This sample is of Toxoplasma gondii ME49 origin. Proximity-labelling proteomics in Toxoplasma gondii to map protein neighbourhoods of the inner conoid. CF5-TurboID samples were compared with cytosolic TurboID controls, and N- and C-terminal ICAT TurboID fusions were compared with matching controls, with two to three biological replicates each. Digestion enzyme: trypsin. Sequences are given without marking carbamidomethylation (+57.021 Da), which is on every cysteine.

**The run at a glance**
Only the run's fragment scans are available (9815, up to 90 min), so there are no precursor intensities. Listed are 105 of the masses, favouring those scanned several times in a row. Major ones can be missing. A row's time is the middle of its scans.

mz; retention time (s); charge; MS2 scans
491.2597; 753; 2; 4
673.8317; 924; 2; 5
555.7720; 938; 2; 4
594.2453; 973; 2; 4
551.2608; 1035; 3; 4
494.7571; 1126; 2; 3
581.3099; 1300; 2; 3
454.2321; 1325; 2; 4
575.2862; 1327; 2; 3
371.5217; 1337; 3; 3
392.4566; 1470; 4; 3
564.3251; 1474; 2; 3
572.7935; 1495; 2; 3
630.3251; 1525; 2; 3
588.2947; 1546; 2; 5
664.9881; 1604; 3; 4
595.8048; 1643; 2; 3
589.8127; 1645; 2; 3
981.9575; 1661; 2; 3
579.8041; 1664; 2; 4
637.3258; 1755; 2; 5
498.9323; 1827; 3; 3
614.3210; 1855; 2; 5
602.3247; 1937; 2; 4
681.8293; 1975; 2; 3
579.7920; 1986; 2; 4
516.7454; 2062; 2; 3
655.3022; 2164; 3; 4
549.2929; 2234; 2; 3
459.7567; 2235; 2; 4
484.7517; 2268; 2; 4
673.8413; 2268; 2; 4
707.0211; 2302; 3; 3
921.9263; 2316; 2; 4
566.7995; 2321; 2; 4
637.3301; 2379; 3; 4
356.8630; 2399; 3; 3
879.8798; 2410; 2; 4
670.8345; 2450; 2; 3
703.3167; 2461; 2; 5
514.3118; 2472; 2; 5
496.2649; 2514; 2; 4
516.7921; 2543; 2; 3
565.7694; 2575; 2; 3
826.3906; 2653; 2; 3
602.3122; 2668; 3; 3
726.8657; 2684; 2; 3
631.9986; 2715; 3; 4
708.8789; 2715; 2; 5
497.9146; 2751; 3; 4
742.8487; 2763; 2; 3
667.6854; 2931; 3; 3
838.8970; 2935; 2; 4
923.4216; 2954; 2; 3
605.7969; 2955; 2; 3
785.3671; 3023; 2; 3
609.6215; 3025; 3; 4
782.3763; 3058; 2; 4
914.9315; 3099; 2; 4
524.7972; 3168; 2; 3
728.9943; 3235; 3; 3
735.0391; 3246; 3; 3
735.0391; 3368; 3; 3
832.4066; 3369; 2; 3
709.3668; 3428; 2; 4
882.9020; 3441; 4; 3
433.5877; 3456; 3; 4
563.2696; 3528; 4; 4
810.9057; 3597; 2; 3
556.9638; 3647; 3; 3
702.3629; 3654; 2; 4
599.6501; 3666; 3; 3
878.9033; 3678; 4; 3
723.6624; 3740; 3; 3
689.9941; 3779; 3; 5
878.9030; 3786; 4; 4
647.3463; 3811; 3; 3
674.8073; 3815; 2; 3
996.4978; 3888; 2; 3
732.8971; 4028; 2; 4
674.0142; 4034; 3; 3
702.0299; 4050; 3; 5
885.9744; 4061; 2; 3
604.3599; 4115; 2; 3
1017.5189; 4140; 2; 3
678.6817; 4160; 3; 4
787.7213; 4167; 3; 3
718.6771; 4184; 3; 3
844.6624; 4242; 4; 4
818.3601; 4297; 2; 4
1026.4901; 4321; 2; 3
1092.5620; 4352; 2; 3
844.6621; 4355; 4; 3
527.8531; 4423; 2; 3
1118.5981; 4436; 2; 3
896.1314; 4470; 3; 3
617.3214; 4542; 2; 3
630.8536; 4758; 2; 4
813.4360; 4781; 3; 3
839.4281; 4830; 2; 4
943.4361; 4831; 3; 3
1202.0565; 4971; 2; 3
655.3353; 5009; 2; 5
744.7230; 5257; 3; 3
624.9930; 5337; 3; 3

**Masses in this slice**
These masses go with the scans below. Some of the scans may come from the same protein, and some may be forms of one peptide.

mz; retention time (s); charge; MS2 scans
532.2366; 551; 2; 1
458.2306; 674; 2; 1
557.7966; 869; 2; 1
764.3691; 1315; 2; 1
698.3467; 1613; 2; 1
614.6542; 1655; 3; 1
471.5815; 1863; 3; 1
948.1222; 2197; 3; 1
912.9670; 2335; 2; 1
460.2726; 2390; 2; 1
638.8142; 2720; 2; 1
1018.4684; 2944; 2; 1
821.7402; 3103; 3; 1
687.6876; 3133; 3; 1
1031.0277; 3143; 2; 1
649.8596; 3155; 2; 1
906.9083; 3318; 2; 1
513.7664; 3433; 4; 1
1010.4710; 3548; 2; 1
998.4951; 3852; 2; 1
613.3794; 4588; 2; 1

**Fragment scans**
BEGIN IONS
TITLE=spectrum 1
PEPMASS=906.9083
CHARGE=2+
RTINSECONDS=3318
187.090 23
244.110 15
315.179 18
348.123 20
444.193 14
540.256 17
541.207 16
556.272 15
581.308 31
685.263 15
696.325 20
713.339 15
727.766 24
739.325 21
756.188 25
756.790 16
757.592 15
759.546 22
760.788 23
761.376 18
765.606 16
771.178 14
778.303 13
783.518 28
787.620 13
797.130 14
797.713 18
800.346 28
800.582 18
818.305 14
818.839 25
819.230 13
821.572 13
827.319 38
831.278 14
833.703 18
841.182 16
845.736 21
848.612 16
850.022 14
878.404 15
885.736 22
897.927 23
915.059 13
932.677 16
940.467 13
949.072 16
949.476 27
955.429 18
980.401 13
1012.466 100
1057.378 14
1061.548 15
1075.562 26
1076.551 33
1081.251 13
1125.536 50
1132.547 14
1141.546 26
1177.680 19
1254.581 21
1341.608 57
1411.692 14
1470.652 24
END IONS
What it could be:
  GEGVESELGQMDFSTAR 0.99
Source protein: Zinc finger (CCCH type) motif-containing protein (TGME49_248270, S8ERX0)
Labelled peaks:
581.308	y5
696.325	y6
878.404	y16++
955.429	y8
1125.536	y10
1254.581	y11
1341.608	y12
1470.652	y13

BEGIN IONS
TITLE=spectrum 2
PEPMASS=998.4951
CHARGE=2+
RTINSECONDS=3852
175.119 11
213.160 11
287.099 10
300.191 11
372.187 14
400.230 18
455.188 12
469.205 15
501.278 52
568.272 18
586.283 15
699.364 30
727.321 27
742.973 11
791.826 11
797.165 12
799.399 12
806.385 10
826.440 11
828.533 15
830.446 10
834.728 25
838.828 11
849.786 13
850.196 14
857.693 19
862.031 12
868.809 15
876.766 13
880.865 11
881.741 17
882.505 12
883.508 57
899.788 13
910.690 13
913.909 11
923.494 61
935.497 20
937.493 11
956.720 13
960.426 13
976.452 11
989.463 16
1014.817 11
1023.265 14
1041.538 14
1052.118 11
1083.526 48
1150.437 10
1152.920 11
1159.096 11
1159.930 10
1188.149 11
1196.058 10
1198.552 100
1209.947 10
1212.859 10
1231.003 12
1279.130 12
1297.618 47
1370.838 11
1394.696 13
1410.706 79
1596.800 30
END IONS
What it could be:
  GGDGLSVLVDCPPLDTPQR 0.99
Source protein: 5'-nucleotidase, C-terminal domain-containing protein (TGME49_216810, A0A125YHM3)
Labelled peaks:
175.119	y1
213.160	VL internal
287.099	b4
300.191	LSV internal
400.230	y3
469.205	b6-H2O
501.278	y4
568.272	b7-H2O
586.283	b7
699.364	b8
826.440	y7
923.494	y8
1083.526	y9
1198.552	y10
1297.618	y11
1410.706	y12
1596.800	y14

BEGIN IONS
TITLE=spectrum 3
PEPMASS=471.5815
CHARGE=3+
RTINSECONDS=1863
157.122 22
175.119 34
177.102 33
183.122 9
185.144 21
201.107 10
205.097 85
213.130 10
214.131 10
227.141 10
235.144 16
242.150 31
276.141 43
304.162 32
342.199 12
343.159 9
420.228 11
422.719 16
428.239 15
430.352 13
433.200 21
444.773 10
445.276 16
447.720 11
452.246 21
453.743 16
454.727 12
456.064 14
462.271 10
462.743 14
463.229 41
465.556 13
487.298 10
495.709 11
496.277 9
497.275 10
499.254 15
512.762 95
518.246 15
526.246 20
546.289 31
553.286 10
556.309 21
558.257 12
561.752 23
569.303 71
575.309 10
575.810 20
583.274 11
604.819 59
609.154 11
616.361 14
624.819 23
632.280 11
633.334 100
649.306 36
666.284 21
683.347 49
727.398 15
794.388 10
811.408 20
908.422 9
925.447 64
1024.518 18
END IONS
What it could be:
  FGALVNQHLEER 0.99
Source protein: Uncharacterized protein (TGME49_313270, S8G2W7)
Labelled peaks:
175.119	y1
177.102	a2
205.097	b2
242.150	GAL internal
304.162	y2
433.200	y3
463.229	y7++
512.762	y8++
546.289	y4
569.303	y9++
604.819	y10++
624.819	y11-NH3++
633.334	y11++
683.347	y5
811.408	y6
908.422	y7-NH3
925.447	y7
1024.518	y8

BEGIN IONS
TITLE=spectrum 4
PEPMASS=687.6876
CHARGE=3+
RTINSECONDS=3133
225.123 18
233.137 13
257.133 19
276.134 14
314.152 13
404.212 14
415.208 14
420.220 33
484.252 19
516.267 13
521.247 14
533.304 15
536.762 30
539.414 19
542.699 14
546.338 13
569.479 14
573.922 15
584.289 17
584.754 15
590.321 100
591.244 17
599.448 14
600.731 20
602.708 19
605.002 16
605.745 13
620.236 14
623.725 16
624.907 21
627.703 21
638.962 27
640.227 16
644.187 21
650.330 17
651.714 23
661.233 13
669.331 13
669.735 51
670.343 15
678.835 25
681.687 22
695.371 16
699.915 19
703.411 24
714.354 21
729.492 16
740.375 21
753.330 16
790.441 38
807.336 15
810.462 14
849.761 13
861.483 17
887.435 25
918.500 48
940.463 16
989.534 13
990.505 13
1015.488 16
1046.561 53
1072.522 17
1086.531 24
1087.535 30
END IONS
What it could be:
  AGVGGAAQQFQGAGASLGLGTSR 0.99
Source protein: Periodic tryptophan protein PWP2, putative (TGME49_295680, A0A125YFJ2)
Labelled peaks:
420.220	y4
484.252	b7
533.304	y5
590.321	y6
681.687	parent-H2O+++
703.411	y7
740.375	b9
790.441	y8
861.483	y9
887.435	b10
918.500	y10
989.534	y11
1015.488	b11
1046.561	y12
1072.522	b12

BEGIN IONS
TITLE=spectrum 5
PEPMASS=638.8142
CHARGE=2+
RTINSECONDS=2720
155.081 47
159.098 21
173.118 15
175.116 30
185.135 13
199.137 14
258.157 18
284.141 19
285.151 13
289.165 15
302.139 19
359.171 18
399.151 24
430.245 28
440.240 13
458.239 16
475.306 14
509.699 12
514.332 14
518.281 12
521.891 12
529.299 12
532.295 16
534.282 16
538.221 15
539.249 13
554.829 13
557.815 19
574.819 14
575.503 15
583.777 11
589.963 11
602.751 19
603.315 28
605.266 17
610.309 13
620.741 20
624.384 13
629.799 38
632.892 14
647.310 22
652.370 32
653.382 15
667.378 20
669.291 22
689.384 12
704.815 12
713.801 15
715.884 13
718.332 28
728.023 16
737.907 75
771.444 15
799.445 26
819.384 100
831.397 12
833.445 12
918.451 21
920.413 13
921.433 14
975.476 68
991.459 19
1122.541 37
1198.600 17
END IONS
What it could be:
  GPFGVTDADLER 0.99
Source protein: Uncharacterized protein (TGME49_313270, S8G2W7)
Labelled peaks:
155.081	b2
175.116	y1
284.141	b3-H2O
359.171	b4
430.245	a5
458.239	b5
603.315	y5
610.309	y11++
629.799	parent-H2O++
718.332	y6
819.384	y7
918.451	y8
975.476	y9
1122.541	y10

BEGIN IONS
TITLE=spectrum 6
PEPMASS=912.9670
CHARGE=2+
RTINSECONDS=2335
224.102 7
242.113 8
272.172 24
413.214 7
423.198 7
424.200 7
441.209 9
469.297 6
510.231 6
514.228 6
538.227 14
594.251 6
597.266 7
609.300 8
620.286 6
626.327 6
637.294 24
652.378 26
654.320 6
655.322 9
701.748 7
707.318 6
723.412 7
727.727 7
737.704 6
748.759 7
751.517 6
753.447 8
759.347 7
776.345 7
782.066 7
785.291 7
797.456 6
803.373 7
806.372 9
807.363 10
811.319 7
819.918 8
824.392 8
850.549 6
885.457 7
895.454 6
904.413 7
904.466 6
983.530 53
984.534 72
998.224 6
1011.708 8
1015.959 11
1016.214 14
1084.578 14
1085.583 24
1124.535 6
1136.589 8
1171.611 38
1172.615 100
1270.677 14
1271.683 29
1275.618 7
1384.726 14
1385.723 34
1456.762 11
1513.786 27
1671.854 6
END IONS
What it could be:
  GPSAGANVSTPYAPSPVPR 0.99
Source protein: Uncharacterized protein (TGME49_313270, S8G2W7)
Labelled peaks:
224.102	b3-H2O
242.113	b3
272.172	y2
413.214	a6
423.198	b6-H2O
441.209	b6
538.227	b7-NH3
626.327	a8
637.294	b8-NH3
652.378	y6
654.320	b8
723.412	y7
824.392	b10-H2O
983.530	y9
1084.578	y10
1171.611	y11
1270.677	y12
1384.726	y13

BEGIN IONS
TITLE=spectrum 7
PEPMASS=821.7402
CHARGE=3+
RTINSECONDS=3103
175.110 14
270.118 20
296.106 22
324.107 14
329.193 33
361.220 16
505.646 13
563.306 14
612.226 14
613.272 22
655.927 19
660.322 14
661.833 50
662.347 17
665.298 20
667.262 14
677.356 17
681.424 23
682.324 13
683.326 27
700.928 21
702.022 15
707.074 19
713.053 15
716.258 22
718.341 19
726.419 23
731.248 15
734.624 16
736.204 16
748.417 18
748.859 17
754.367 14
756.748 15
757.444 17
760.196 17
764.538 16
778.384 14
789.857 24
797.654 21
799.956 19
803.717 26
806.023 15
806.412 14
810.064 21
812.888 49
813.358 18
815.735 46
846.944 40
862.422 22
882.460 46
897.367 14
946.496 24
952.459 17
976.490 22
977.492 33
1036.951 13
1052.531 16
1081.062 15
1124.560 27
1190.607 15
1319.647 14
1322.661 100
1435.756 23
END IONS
What it could be:
  QSSGPDGAAGSLLPTTAFQGGPHPGR 0.90
Source protein: Uncharacterized protein (TGME49_313270, S8G2W7)
Labelled peaks:
329.193	y3
563.306	y5
612.226	b7-NH3
660.322	y7-NH3
661.833	y13++
677.356	y7
815.735	parent-H2O+++
846.944	y17++
882.460	y18++
897.367	b11-H2O
946.496	y20++
1052.531	y22++
1124.560	y11
1322.661	y13
1435.756	y14

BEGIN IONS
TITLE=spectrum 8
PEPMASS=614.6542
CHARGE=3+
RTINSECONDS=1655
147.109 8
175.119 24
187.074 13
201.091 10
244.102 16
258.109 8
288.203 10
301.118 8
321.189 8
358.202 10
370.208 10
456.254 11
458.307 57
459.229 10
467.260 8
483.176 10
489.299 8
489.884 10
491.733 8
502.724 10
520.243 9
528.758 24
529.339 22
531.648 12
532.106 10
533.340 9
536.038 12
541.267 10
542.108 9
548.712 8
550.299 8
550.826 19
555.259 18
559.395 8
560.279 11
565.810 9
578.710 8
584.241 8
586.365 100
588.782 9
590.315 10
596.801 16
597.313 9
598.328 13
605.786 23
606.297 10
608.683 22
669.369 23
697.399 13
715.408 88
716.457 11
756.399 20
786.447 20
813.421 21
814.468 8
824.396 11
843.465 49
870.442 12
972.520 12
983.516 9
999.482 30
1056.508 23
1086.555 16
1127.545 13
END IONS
What it could be:
  KLGANNASGGEGAEGAGLLR 0.99
Source protein: Uncharacterized protein (TGME49_313270, S8G2W7)
Labelled peaks:
175.119	y1
258.109	EGA internal
288.203	y2
458.307	y4
467.260	b5-NH3
491.733	b11-NH3++
520.243	b12-NH3++
528.758	b12++
529.339	y5
586.365	y6
598.328	b6
669.369	b7
697.399	y7-H2O
715.408	y7
756.399	b8
786.447	y8
813.421	b9
843.465	y9
870.442	b10
972.520	y10
999.482	b11
1056.508	b12
1086.555	y12
1127.545	b13

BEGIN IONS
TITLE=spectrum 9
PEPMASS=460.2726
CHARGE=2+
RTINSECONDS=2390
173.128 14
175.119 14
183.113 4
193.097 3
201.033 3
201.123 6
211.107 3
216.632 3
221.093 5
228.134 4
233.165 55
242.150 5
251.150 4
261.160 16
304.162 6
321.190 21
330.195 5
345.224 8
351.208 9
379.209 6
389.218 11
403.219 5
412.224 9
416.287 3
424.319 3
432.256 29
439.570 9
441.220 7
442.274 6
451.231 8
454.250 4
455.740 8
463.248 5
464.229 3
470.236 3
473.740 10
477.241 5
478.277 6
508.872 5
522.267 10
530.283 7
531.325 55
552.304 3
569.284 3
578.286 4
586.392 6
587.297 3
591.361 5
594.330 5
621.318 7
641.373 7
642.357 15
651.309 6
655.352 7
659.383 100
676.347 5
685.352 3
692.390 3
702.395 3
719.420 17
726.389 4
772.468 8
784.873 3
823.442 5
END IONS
What it could be:
  FLQVSGLR 0.99
Source protein: 5'-nucleotidase, C-terminal domain-containing protein (TGME49_216810, A0A125YHM3)
Labelled peaks:
175.119	y1
216.632	y4++
228.134	QV internal
233.165	a2
242.150	LQ internal
261.160	b2
321.190	y6-H2O++
330.195	y6++
345.224	y3
389.218	b3
432.256	y4
531.325	y5
641.373	y6-H2O
642.357	y6-NH3
659.383	y6
772.468	y7

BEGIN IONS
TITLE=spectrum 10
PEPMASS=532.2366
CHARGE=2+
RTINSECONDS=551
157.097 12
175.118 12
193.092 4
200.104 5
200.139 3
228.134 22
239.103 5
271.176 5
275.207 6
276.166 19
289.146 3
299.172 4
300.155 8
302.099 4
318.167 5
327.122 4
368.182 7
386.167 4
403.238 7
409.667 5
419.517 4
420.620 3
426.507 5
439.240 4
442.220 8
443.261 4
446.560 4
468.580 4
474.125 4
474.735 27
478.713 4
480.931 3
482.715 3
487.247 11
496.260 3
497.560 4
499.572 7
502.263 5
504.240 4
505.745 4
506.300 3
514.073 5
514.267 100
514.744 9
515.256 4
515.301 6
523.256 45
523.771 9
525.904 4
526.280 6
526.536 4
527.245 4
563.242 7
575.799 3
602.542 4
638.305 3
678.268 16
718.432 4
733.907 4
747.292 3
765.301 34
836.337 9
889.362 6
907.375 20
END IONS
What it could be:
  GVAASDGDDTR 0.99
Source protein: 5'-nucleotidase, C-terminal domain-containing protein (TGME49_216810, A0A125YHM3)
Labelled peaks:
157.097	b2
175.118	y1
200.139	a3
228.134	b3
271.176	a4
276.166	y2
299.172	b4
409.667	y8-H2O++
563.242	y5
678.268	y6
747.292	y7-H2O
765.301	y7
836.337	y8
907.375	y9

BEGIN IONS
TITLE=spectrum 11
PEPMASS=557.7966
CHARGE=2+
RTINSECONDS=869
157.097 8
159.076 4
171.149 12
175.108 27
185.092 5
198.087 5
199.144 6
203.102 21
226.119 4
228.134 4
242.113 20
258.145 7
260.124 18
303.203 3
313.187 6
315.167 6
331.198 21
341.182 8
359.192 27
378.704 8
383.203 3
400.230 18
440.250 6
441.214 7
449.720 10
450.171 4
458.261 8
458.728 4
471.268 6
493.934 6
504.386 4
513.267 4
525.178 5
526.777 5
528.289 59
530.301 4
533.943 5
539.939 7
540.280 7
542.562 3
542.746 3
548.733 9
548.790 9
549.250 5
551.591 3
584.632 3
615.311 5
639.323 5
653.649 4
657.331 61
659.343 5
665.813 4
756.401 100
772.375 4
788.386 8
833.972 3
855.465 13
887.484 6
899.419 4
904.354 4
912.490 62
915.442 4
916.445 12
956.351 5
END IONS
What it could be:
  TTGVVEGAPQR 0.99
Source protein: Uncharacterized protein (TGME49_313270, S8G2W7)
Labelled peaks:
157.097	GV internal
159.076	TG internal
171.149	VV-CO internal
175.108	a2
185.092	b2-H2O
199.144	VV internal
203.102	b2
226.119	PQ internal
242.113	b3-H2O
258.145	TGV internal
260.124	b3
331.198	a4
341.182	b4-H2O
359.192	b4
378.704	y7++
383.203	y3-NH3
400.230	y3
440.250	b5-H2O
458.261	b5
471.268	y4
528.289	y5
548.790	parent-H2O++
639.323	y6-H2O
657.331	y6
756.401	y7
855.465	y8
912.490	y9

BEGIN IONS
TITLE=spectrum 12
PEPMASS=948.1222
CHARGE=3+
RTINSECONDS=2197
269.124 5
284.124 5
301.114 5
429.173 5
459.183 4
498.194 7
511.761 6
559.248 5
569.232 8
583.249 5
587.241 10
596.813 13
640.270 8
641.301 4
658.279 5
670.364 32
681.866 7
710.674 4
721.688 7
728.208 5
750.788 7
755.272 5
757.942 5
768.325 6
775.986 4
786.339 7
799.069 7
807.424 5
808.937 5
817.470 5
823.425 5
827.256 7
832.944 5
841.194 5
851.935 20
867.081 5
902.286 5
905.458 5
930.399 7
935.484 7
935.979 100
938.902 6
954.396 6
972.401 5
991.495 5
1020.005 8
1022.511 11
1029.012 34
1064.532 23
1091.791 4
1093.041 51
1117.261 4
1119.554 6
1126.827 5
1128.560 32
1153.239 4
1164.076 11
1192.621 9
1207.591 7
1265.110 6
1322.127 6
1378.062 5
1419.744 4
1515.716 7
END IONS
What it could be:
  GAAGGDSAAGAGEPAGPEGGIGISGAHPQVGNR 0.99
Source protein: Uncharacterized protein (TGME49_313270, S8G2W7)
Labelled peaks:
284.124	GEP internal
301.114	AGGD internal
429.173	b6
498.194	b7-H2O
511.761	y10++
559.248	a8
569.232	b8-H2O
587.241	b8
596.813	y12++
640.270	b9-H2O
658.279	b9
670.364	y6
681.866	y14++
768.325	b11-H2O
786.339	b11
807.424	y7
823.425	y17++
851.935	y18++
935.484	y9
935.979	y20++
954.396	b13-H2O
972.401	b13
991.495	y21-H2O++
1020.005	y22-H2O++
1022.511	y10
1029.012	y22++
1064.532	y23++
1093.041	y24++
1119.554	y25-H2O++
1128.560	y25++
1164.076	y26++
1192.621	y12
1207.591	y27++
1265.110	y28++
1322.127	y30++
1419.744	y15

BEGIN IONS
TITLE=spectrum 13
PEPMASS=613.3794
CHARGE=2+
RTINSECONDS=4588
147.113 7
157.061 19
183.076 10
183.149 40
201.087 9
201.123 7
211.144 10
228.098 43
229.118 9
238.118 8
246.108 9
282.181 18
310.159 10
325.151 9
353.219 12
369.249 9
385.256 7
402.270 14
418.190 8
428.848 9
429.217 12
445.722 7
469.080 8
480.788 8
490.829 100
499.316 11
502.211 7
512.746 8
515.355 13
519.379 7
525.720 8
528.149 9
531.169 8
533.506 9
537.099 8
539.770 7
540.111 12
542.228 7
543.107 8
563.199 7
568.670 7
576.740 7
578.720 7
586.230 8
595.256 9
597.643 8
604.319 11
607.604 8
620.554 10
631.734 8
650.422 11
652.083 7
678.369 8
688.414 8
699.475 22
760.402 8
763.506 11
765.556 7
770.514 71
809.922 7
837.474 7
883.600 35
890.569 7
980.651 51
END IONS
What it could be:
  SSAPIAALLAIAK 0.99
Source protein: Zinc finger (CCCH type) motif-containing protein (TGME49_248270, S8ERX0)
Labelled peaks:
147.113	y1
157.061	b2-H2O
183.149	PI-CO internal
201.123	y2-NH3
211.144	PI internal
228.098	b3-H2O
246.108	b3
282.181	API internal
325.151	b4-H2O
353.219	APIA internal
369.249	IAAL internal
402.270	y4
490.829	y10++
515.355	y5
699.475	y7
770.514	y8
883.600	y9
980.651	y10

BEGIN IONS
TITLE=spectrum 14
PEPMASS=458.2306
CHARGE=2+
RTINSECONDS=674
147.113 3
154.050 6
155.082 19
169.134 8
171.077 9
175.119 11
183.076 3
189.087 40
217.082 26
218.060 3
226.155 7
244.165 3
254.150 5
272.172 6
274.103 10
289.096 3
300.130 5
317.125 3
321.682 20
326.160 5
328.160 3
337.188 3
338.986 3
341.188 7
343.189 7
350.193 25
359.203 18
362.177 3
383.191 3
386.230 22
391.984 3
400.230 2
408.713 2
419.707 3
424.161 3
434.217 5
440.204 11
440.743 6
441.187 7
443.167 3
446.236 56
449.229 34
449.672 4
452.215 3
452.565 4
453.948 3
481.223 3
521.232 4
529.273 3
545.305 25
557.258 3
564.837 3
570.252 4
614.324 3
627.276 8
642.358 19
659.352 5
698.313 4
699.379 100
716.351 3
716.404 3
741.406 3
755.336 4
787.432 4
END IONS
What it could be:
  SEGPVSSPR 0.99
Source protein: Uncharacterized protein (TGME49_313270, S8G2W7)
Labelled peaks:
155.082	GP internal
175.119	y1
189.087	a2
217.082	b2
254.150	GPV internal
272.172	y2
274.103	b3
321.682	y6++
350.193	y7++
359.203	y3
383.191	EGPV internal
446.236	y4
449.229	parent-H2O++
452.215	b5-H2O
545.305	y5
557.258	b6
642.358	y6
699.379	y7

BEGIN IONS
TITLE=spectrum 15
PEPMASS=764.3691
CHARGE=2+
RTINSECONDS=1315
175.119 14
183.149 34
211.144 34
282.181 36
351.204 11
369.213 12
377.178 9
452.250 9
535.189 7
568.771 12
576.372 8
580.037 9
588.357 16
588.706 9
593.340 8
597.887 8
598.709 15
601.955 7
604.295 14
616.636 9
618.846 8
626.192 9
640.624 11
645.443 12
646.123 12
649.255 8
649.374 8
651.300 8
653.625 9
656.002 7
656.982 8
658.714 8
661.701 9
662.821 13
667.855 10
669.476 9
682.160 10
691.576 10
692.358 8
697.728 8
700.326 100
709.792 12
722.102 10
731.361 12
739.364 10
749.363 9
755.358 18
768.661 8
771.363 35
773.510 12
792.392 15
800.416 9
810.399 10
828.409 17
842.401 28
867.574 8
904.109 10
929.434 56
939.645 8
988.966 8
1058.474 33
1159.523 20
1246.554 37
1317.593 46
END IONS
What it could be:
  PLASTESAAPPESDR 0.99
Source protein: 5'-nucleotidase, C-terminal domain-containing protein (TGME49_216810, A0A125YHM3)
Labelled peaks:
175.119	y1
183.149	a2
211.144	b2
282.181	b3
351.204	b4-H2O
369.213	b4
377.178	y3
452.250	b5-H2O
700.326	y6
739.364	b8-H2O
755.358	parent-H2O++
771.363	y7
800.416	a9
810.399	b9-H2O
828.409	b9
842.401	y8
929.434	y9
1058.474	y10
1159.523	y11
1246.554	y12
1317.593	y13

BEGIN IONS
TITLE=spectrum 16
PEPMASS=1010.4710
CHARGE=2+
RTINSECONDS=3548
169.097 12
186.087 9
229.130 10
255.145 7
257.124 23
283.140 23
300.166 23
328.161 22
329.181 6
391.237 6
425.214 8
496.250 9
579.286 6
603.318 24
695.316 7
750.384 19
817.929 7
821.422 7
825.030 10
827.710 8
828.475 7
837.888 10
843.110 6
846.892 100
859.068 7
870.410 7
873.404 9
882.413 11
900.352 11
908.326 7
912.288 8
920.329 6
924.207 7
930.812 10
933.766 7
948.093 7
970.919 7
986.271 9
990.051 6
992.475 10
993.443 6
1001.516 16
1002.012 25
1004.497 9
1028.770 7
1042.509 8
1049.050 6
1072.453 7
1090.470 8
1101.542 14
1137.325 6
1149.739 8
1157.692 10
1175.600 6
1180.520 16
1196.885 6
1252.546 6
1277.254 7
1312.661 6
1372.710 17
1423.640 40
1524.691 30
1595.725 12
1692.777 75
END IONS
What it could be:
  AGGAAPATGSVDDEAFPDLMK 0.99
Source protein: Uncharacterized protein (TGME49_313270, S8G2W7)
Labelled peaks:
169.097	AP internal
186.087	b3
229.130	a4
257.124	b4
300.166	a5
328.161	b5
391.237	y3
425.214	b6
496.250	b7
579.286	b8-H2O
603.318	y5
750.384	y6
821.422	y7
837.888	y16-H2O++
846.892	y16++
873.404	y17-H2O++
882.413	y17++
1180.520	y10
1252.546	b15-H2O
1423.640	y13
1524.691	y14
1595.725	y15
1692.777	y16

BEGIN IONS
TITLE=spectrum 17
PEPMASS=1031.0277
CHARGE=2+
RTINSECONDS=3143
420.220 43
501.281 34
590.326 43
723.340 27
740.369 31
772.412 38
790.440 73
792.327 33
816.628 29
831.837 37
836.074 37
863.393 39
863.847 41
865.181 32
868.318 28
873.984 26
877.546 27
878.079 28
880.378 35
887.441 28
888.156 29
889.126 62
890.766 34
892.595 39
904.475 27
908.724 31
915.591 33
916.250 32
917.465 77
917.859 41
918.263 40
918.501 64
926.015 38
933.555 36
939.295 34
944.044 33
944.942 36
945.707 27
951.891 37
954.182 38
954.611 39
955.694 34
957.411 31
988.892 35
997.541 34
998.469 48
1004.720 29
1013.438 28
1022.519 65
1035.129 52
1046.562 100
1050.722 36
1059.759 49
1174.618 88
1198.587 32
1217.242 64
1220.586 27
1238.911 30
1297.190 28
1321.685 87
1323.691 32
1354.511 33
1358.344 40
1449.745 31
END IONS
The same neutral mass as scan 4, at another charge and at about the same time. The peaks in common include that scan's b9, b10, y4, y6, y8, y10 and y12.
What it could be:
  AGVGGAAQQFQGAGASLGLGTSR 0.90
Source protein: Periodic tryptophan protein PWP2, putative (TGME49_295680, A0A125YFJ2)
Labelled peaks:
420.220	y4
590.326	y6
723.340	b9-NH3
740.369	b9
790.440	y8
887.441	b10
917.465	y20++
918.501	y10
998.469	b11-NH3
1022.519	parent-NH3++
1046.562	y12
1174.618	y13
1321.685	y14
1449.745	y15

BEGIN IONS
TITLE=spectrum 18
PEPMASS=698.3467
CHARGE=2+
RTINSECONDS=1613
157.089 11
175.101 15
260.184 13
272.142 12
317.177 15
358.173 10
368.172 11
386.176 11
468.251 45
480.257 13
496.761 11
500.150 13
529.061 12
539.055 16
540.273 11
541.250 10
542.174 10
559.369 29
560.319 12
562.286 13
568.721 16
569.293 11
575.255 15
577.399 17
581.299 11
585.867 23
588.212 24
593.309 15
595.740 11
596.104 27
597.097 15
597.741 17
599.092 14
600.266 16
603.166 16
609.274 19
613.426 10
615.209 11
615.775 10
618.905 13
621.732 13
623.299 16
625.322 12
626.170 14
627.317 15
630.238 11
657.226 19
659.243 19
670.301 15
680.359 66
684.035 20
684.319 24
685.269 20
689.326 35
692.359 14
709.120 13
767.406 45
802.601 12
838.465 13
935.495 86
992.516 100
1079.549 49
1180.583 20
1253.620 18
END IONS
What it could be:
  AASSSGPASSLYAAR 0.99
Source protein: Uncharacterized protein (TGME49_313270, S8G2W7)
Labelled peaks:
468.251	y9++
480.257	y4
496.761	y10++
540.273	y11++
627.317	y13++
767.406	y7
935.495	y9
992.516	y10
1079.549	y11
1253.620	y13

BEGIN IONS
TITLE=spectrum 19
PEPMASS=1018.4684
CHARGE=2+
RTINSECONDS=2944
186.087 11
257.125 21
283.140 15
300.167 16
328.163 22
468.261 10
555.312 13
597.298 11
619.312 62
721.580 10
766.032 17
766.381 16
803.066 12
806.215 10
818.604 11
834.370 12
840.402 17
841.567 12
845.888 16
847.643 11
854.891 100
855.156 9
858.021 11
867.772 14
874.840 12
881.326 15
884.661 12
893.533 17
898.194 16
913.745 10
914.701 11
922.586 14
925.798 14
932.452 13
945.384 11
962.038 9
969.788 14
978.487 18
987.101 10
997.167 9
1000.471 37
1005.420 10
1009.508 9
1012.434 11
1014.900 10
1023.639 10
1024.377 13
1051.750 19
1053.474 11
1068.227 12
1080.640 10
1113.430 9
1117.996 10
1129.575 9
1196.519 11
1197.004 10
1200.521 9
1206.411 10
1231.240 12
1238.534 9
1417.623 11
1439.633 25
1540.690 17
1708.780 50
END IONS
Compared with scan 16, the neutral mass is about 15.99 Da heavier. Shared peaks include that scan's b3, b4 and b5. Shifted by that mass: scan 16's y5 to 619.312, y6 to 766.381, y10 to 1196.519, y13 to 1439.633, y14 to 1540.690.
What it could be:
  AGGAAPATGSVDDEAFPDLM[Oxidation]K 0.90
Source protein: Uncharacterized protein (TGME49_313270, S8G2W7)
Labelled peaks:
186.087	b3
257.125	b4
300.167	a5
328.163	b5
555.312	y5-CH4SO
597.298	b8
619.312	y5
766.381	y6
845.888	y16-H2O++
854.891	y16++
1196.519	y10
1417.623	b16
1439.633	y13
1540.690	y14
1708.780	y16

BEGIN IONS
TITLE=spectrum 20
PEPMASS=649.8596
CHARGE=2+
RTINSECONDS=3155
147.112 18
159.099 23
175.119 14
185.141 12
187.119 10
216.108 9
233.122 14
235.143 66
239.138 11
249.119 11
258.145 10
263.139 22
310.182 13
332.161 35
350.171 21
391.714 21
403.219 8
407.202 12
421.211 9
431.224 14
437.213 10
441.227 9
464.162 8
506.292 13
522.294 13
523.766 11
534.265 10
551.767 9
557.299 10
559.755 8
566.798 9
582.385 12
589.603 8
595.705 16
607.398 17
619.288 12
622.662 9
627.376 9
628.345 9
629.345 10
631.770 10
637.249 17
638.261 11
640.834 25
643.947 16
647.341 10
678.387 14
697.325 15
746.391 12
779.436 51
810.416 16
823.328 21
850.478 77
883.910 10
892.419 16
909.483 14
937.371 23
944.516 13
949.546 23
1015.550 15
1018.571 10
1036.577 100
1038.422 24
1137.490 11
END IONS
What it could be:
  VYSVATATFLAR 0.99
Source protein: 5'-nucleotidase, C-terminal domain-containing protein (TGME49_216810, A0A125YHM3)
Labelled peaks:
175.119	y1
235.143	a2
258.145	SVA internal
263.139	b2
332.161	b3-H2O
350.171	b3
421.211	YSVA internal
431.224	b4-H2O
678.387	y6
779.436	y7
850.478	y8
949.546	y9
1018.571	y10-H2O
1036.577	y10

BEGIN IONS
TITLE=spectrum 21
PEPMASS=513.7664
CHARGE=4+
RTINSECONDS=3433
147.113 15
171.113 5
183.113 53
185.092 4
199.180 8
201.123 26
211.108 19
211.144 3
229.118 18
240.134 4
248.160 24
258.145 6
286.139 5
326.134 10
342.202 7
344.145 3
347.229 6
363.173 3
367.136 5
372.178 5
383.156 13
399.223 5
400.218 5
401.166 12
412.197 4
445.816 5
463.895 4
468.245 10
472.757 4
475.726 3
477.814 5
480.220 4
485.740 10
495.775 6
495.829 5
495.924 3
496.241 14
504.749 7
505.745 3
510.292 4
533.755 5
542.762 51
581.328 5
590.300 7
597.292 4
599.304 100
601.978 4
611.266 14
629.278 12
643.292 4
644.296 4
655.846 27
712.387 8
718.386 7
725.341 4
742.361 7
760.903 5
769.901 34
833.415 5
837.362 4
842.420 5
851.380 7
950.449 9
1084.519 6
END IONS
What it could be:
  EVDGIDLILGGHDHAYVTK 0.99
Source protein: 5'-nucleotidase, C-terminal domain-containing protein (TGME49_216810, A0A125YHM3)
Labelled peaks:
147.113	y1
171.113	GI internal
201.123	a2
211.108	b2-H2O
229.118	b2
240.134	y6+++
248.160	y2
286.139	DGI internal
326.134	b3-H2O
342.202	IDL internal
344.145	b3
347.229	y3
367.136	GGHD internal
383.156	b4-H2O
399.223	GIDL internal
401.166	b4
485.740	y8++
496.241	b5-H2O
510.292	y4
533.755	y10-H2O++
542.762	y10++
581.328	y5
590.300	y11-H2O++
599.304	y11++
611.266	b6-H2O
629.278	b6
655.846	y12++
712.387	y13++
718.386	y6
742.361	b7
760.903	y14-H2O++
769.901	y14++
833.415	y7
1084.519	y10

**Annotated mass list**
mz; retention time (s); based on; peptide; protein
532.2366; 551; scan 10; GVAASDGDDTR; 5'-nucleotidase, C-terminal domain-containing protein (A0A125YHM3)
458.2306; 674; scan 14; SEGPVSSPR; Uncharacterized protein (S8G2W7)
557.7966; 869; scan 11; TTGVVEGAPQR; Uncharacterized protein (S8G2W7)
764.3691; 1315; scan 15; PLASTESAAPPESDR; 5'-nucleotidase, C-terminal domain-containing protein (A0A125YHM3)
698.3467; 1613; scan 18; AASSSGPASSLYAAR; Uncharacterized protein (S8G2W7)
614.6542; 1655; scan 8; KLGANNASGGEGAEGAGLLR; Uncharacterized protein (S8G2W7)
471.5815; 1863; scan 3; FGALVNQHLEER; Uncharacterized protein (S8G2W7)
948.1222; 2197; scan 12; GAAGGDSAAGAGEPAGPEGGIGISGAHPQVGNR; Uncharacterized protein (S8G2W7)
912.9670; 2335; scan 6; GPSAGANVSTPYAPSPVPR; Uncharacterized protein (S8G2W7)
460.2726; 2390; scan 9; FLQVSGLR; 5'-nucleotidase, C-terminal domain-containing protein (A0A125YHM3)
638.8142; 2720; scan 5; GPFGVTDADLER; Uncharacterized protein (S8G2W7)
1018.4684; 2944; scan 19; AGGAAPATGSVDDEAFPDLM[Oxidation]K; Uncharacterized protein (S8G2W7)
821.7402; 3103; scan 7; QSSGPDGAAGSLLPTTAFQGGPHPGR; Uncharacterized protein (S8G2W7)
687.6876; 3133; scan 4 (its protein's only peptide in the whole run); AGVGGAAQQFQGAGASLGLGTSR; Periodic tryptophan protein PWP2, putative (A0A125YFJ2) (rests on one peptide)
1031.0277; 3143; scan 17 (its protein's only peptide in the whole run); AGVGGAAQQFQGAGASLGLGTSR; Periodic tryptophan protein PWP2, putative (A0A125YFJ2) (rests on one peptide)
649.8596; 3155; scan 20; VYSVATATFLAR; 5'-nucleotidase, C-terminal domain-containing protein (A0A125YHM3)
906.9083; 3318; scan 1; GEGVESELGQMDFSTAR; Zinc finger (CCCH type) motif-containing protein (S8ERX0)
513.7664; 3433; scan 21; EVDGIDLILGGHDHAYVTK; 5'-nucleotidase, C-terminal domain-containing protein (A0A125YHM3)
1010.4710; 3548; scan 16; AGGAAPATGSVDDEAFPDLMK; Uncharacterized protein (S8G2W7)
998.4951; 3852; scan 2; GGDGLSVLVDCPPLDTPQR; 5'-nucleotidase, C-terminal domain-containing protein (A0A125YHM3)
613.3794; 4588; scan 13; SSAPIAALLAIAK; Zinc finger (CCCH type) motif-containing protein (S8ERX0)

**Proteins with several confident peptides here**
- Scans 1 and 13: 2 peptides of Zinc finger (CCCH type) motif-containing protein (TGME49_248270, S8ERX0). These scans cover residues 55-71 and 79-91 of its 816 residues.
- Scans 2, 9, 10, 15, 20 and 21: 6 peptides of 5'-nucleotidase, C-terminal domain-containing protein (TGME49_216810, A0A125YHM3). These scans cover residues 2-16, 68-78, 302-320, 583-590 and 626-656 of its 710 residues.
- Scans 3, 5, 6, 7, 8, 11, 12, 14, 16, 18 and 19: 10 peptides of Uncharacterized protein (TGME49_313270, S8G2W7). These scans cover residues 296-331, 541-566, 596-618, 749-767, 998-1009, 1401-1420, 1576-1608 and 2075-2083 of its 2799 residues.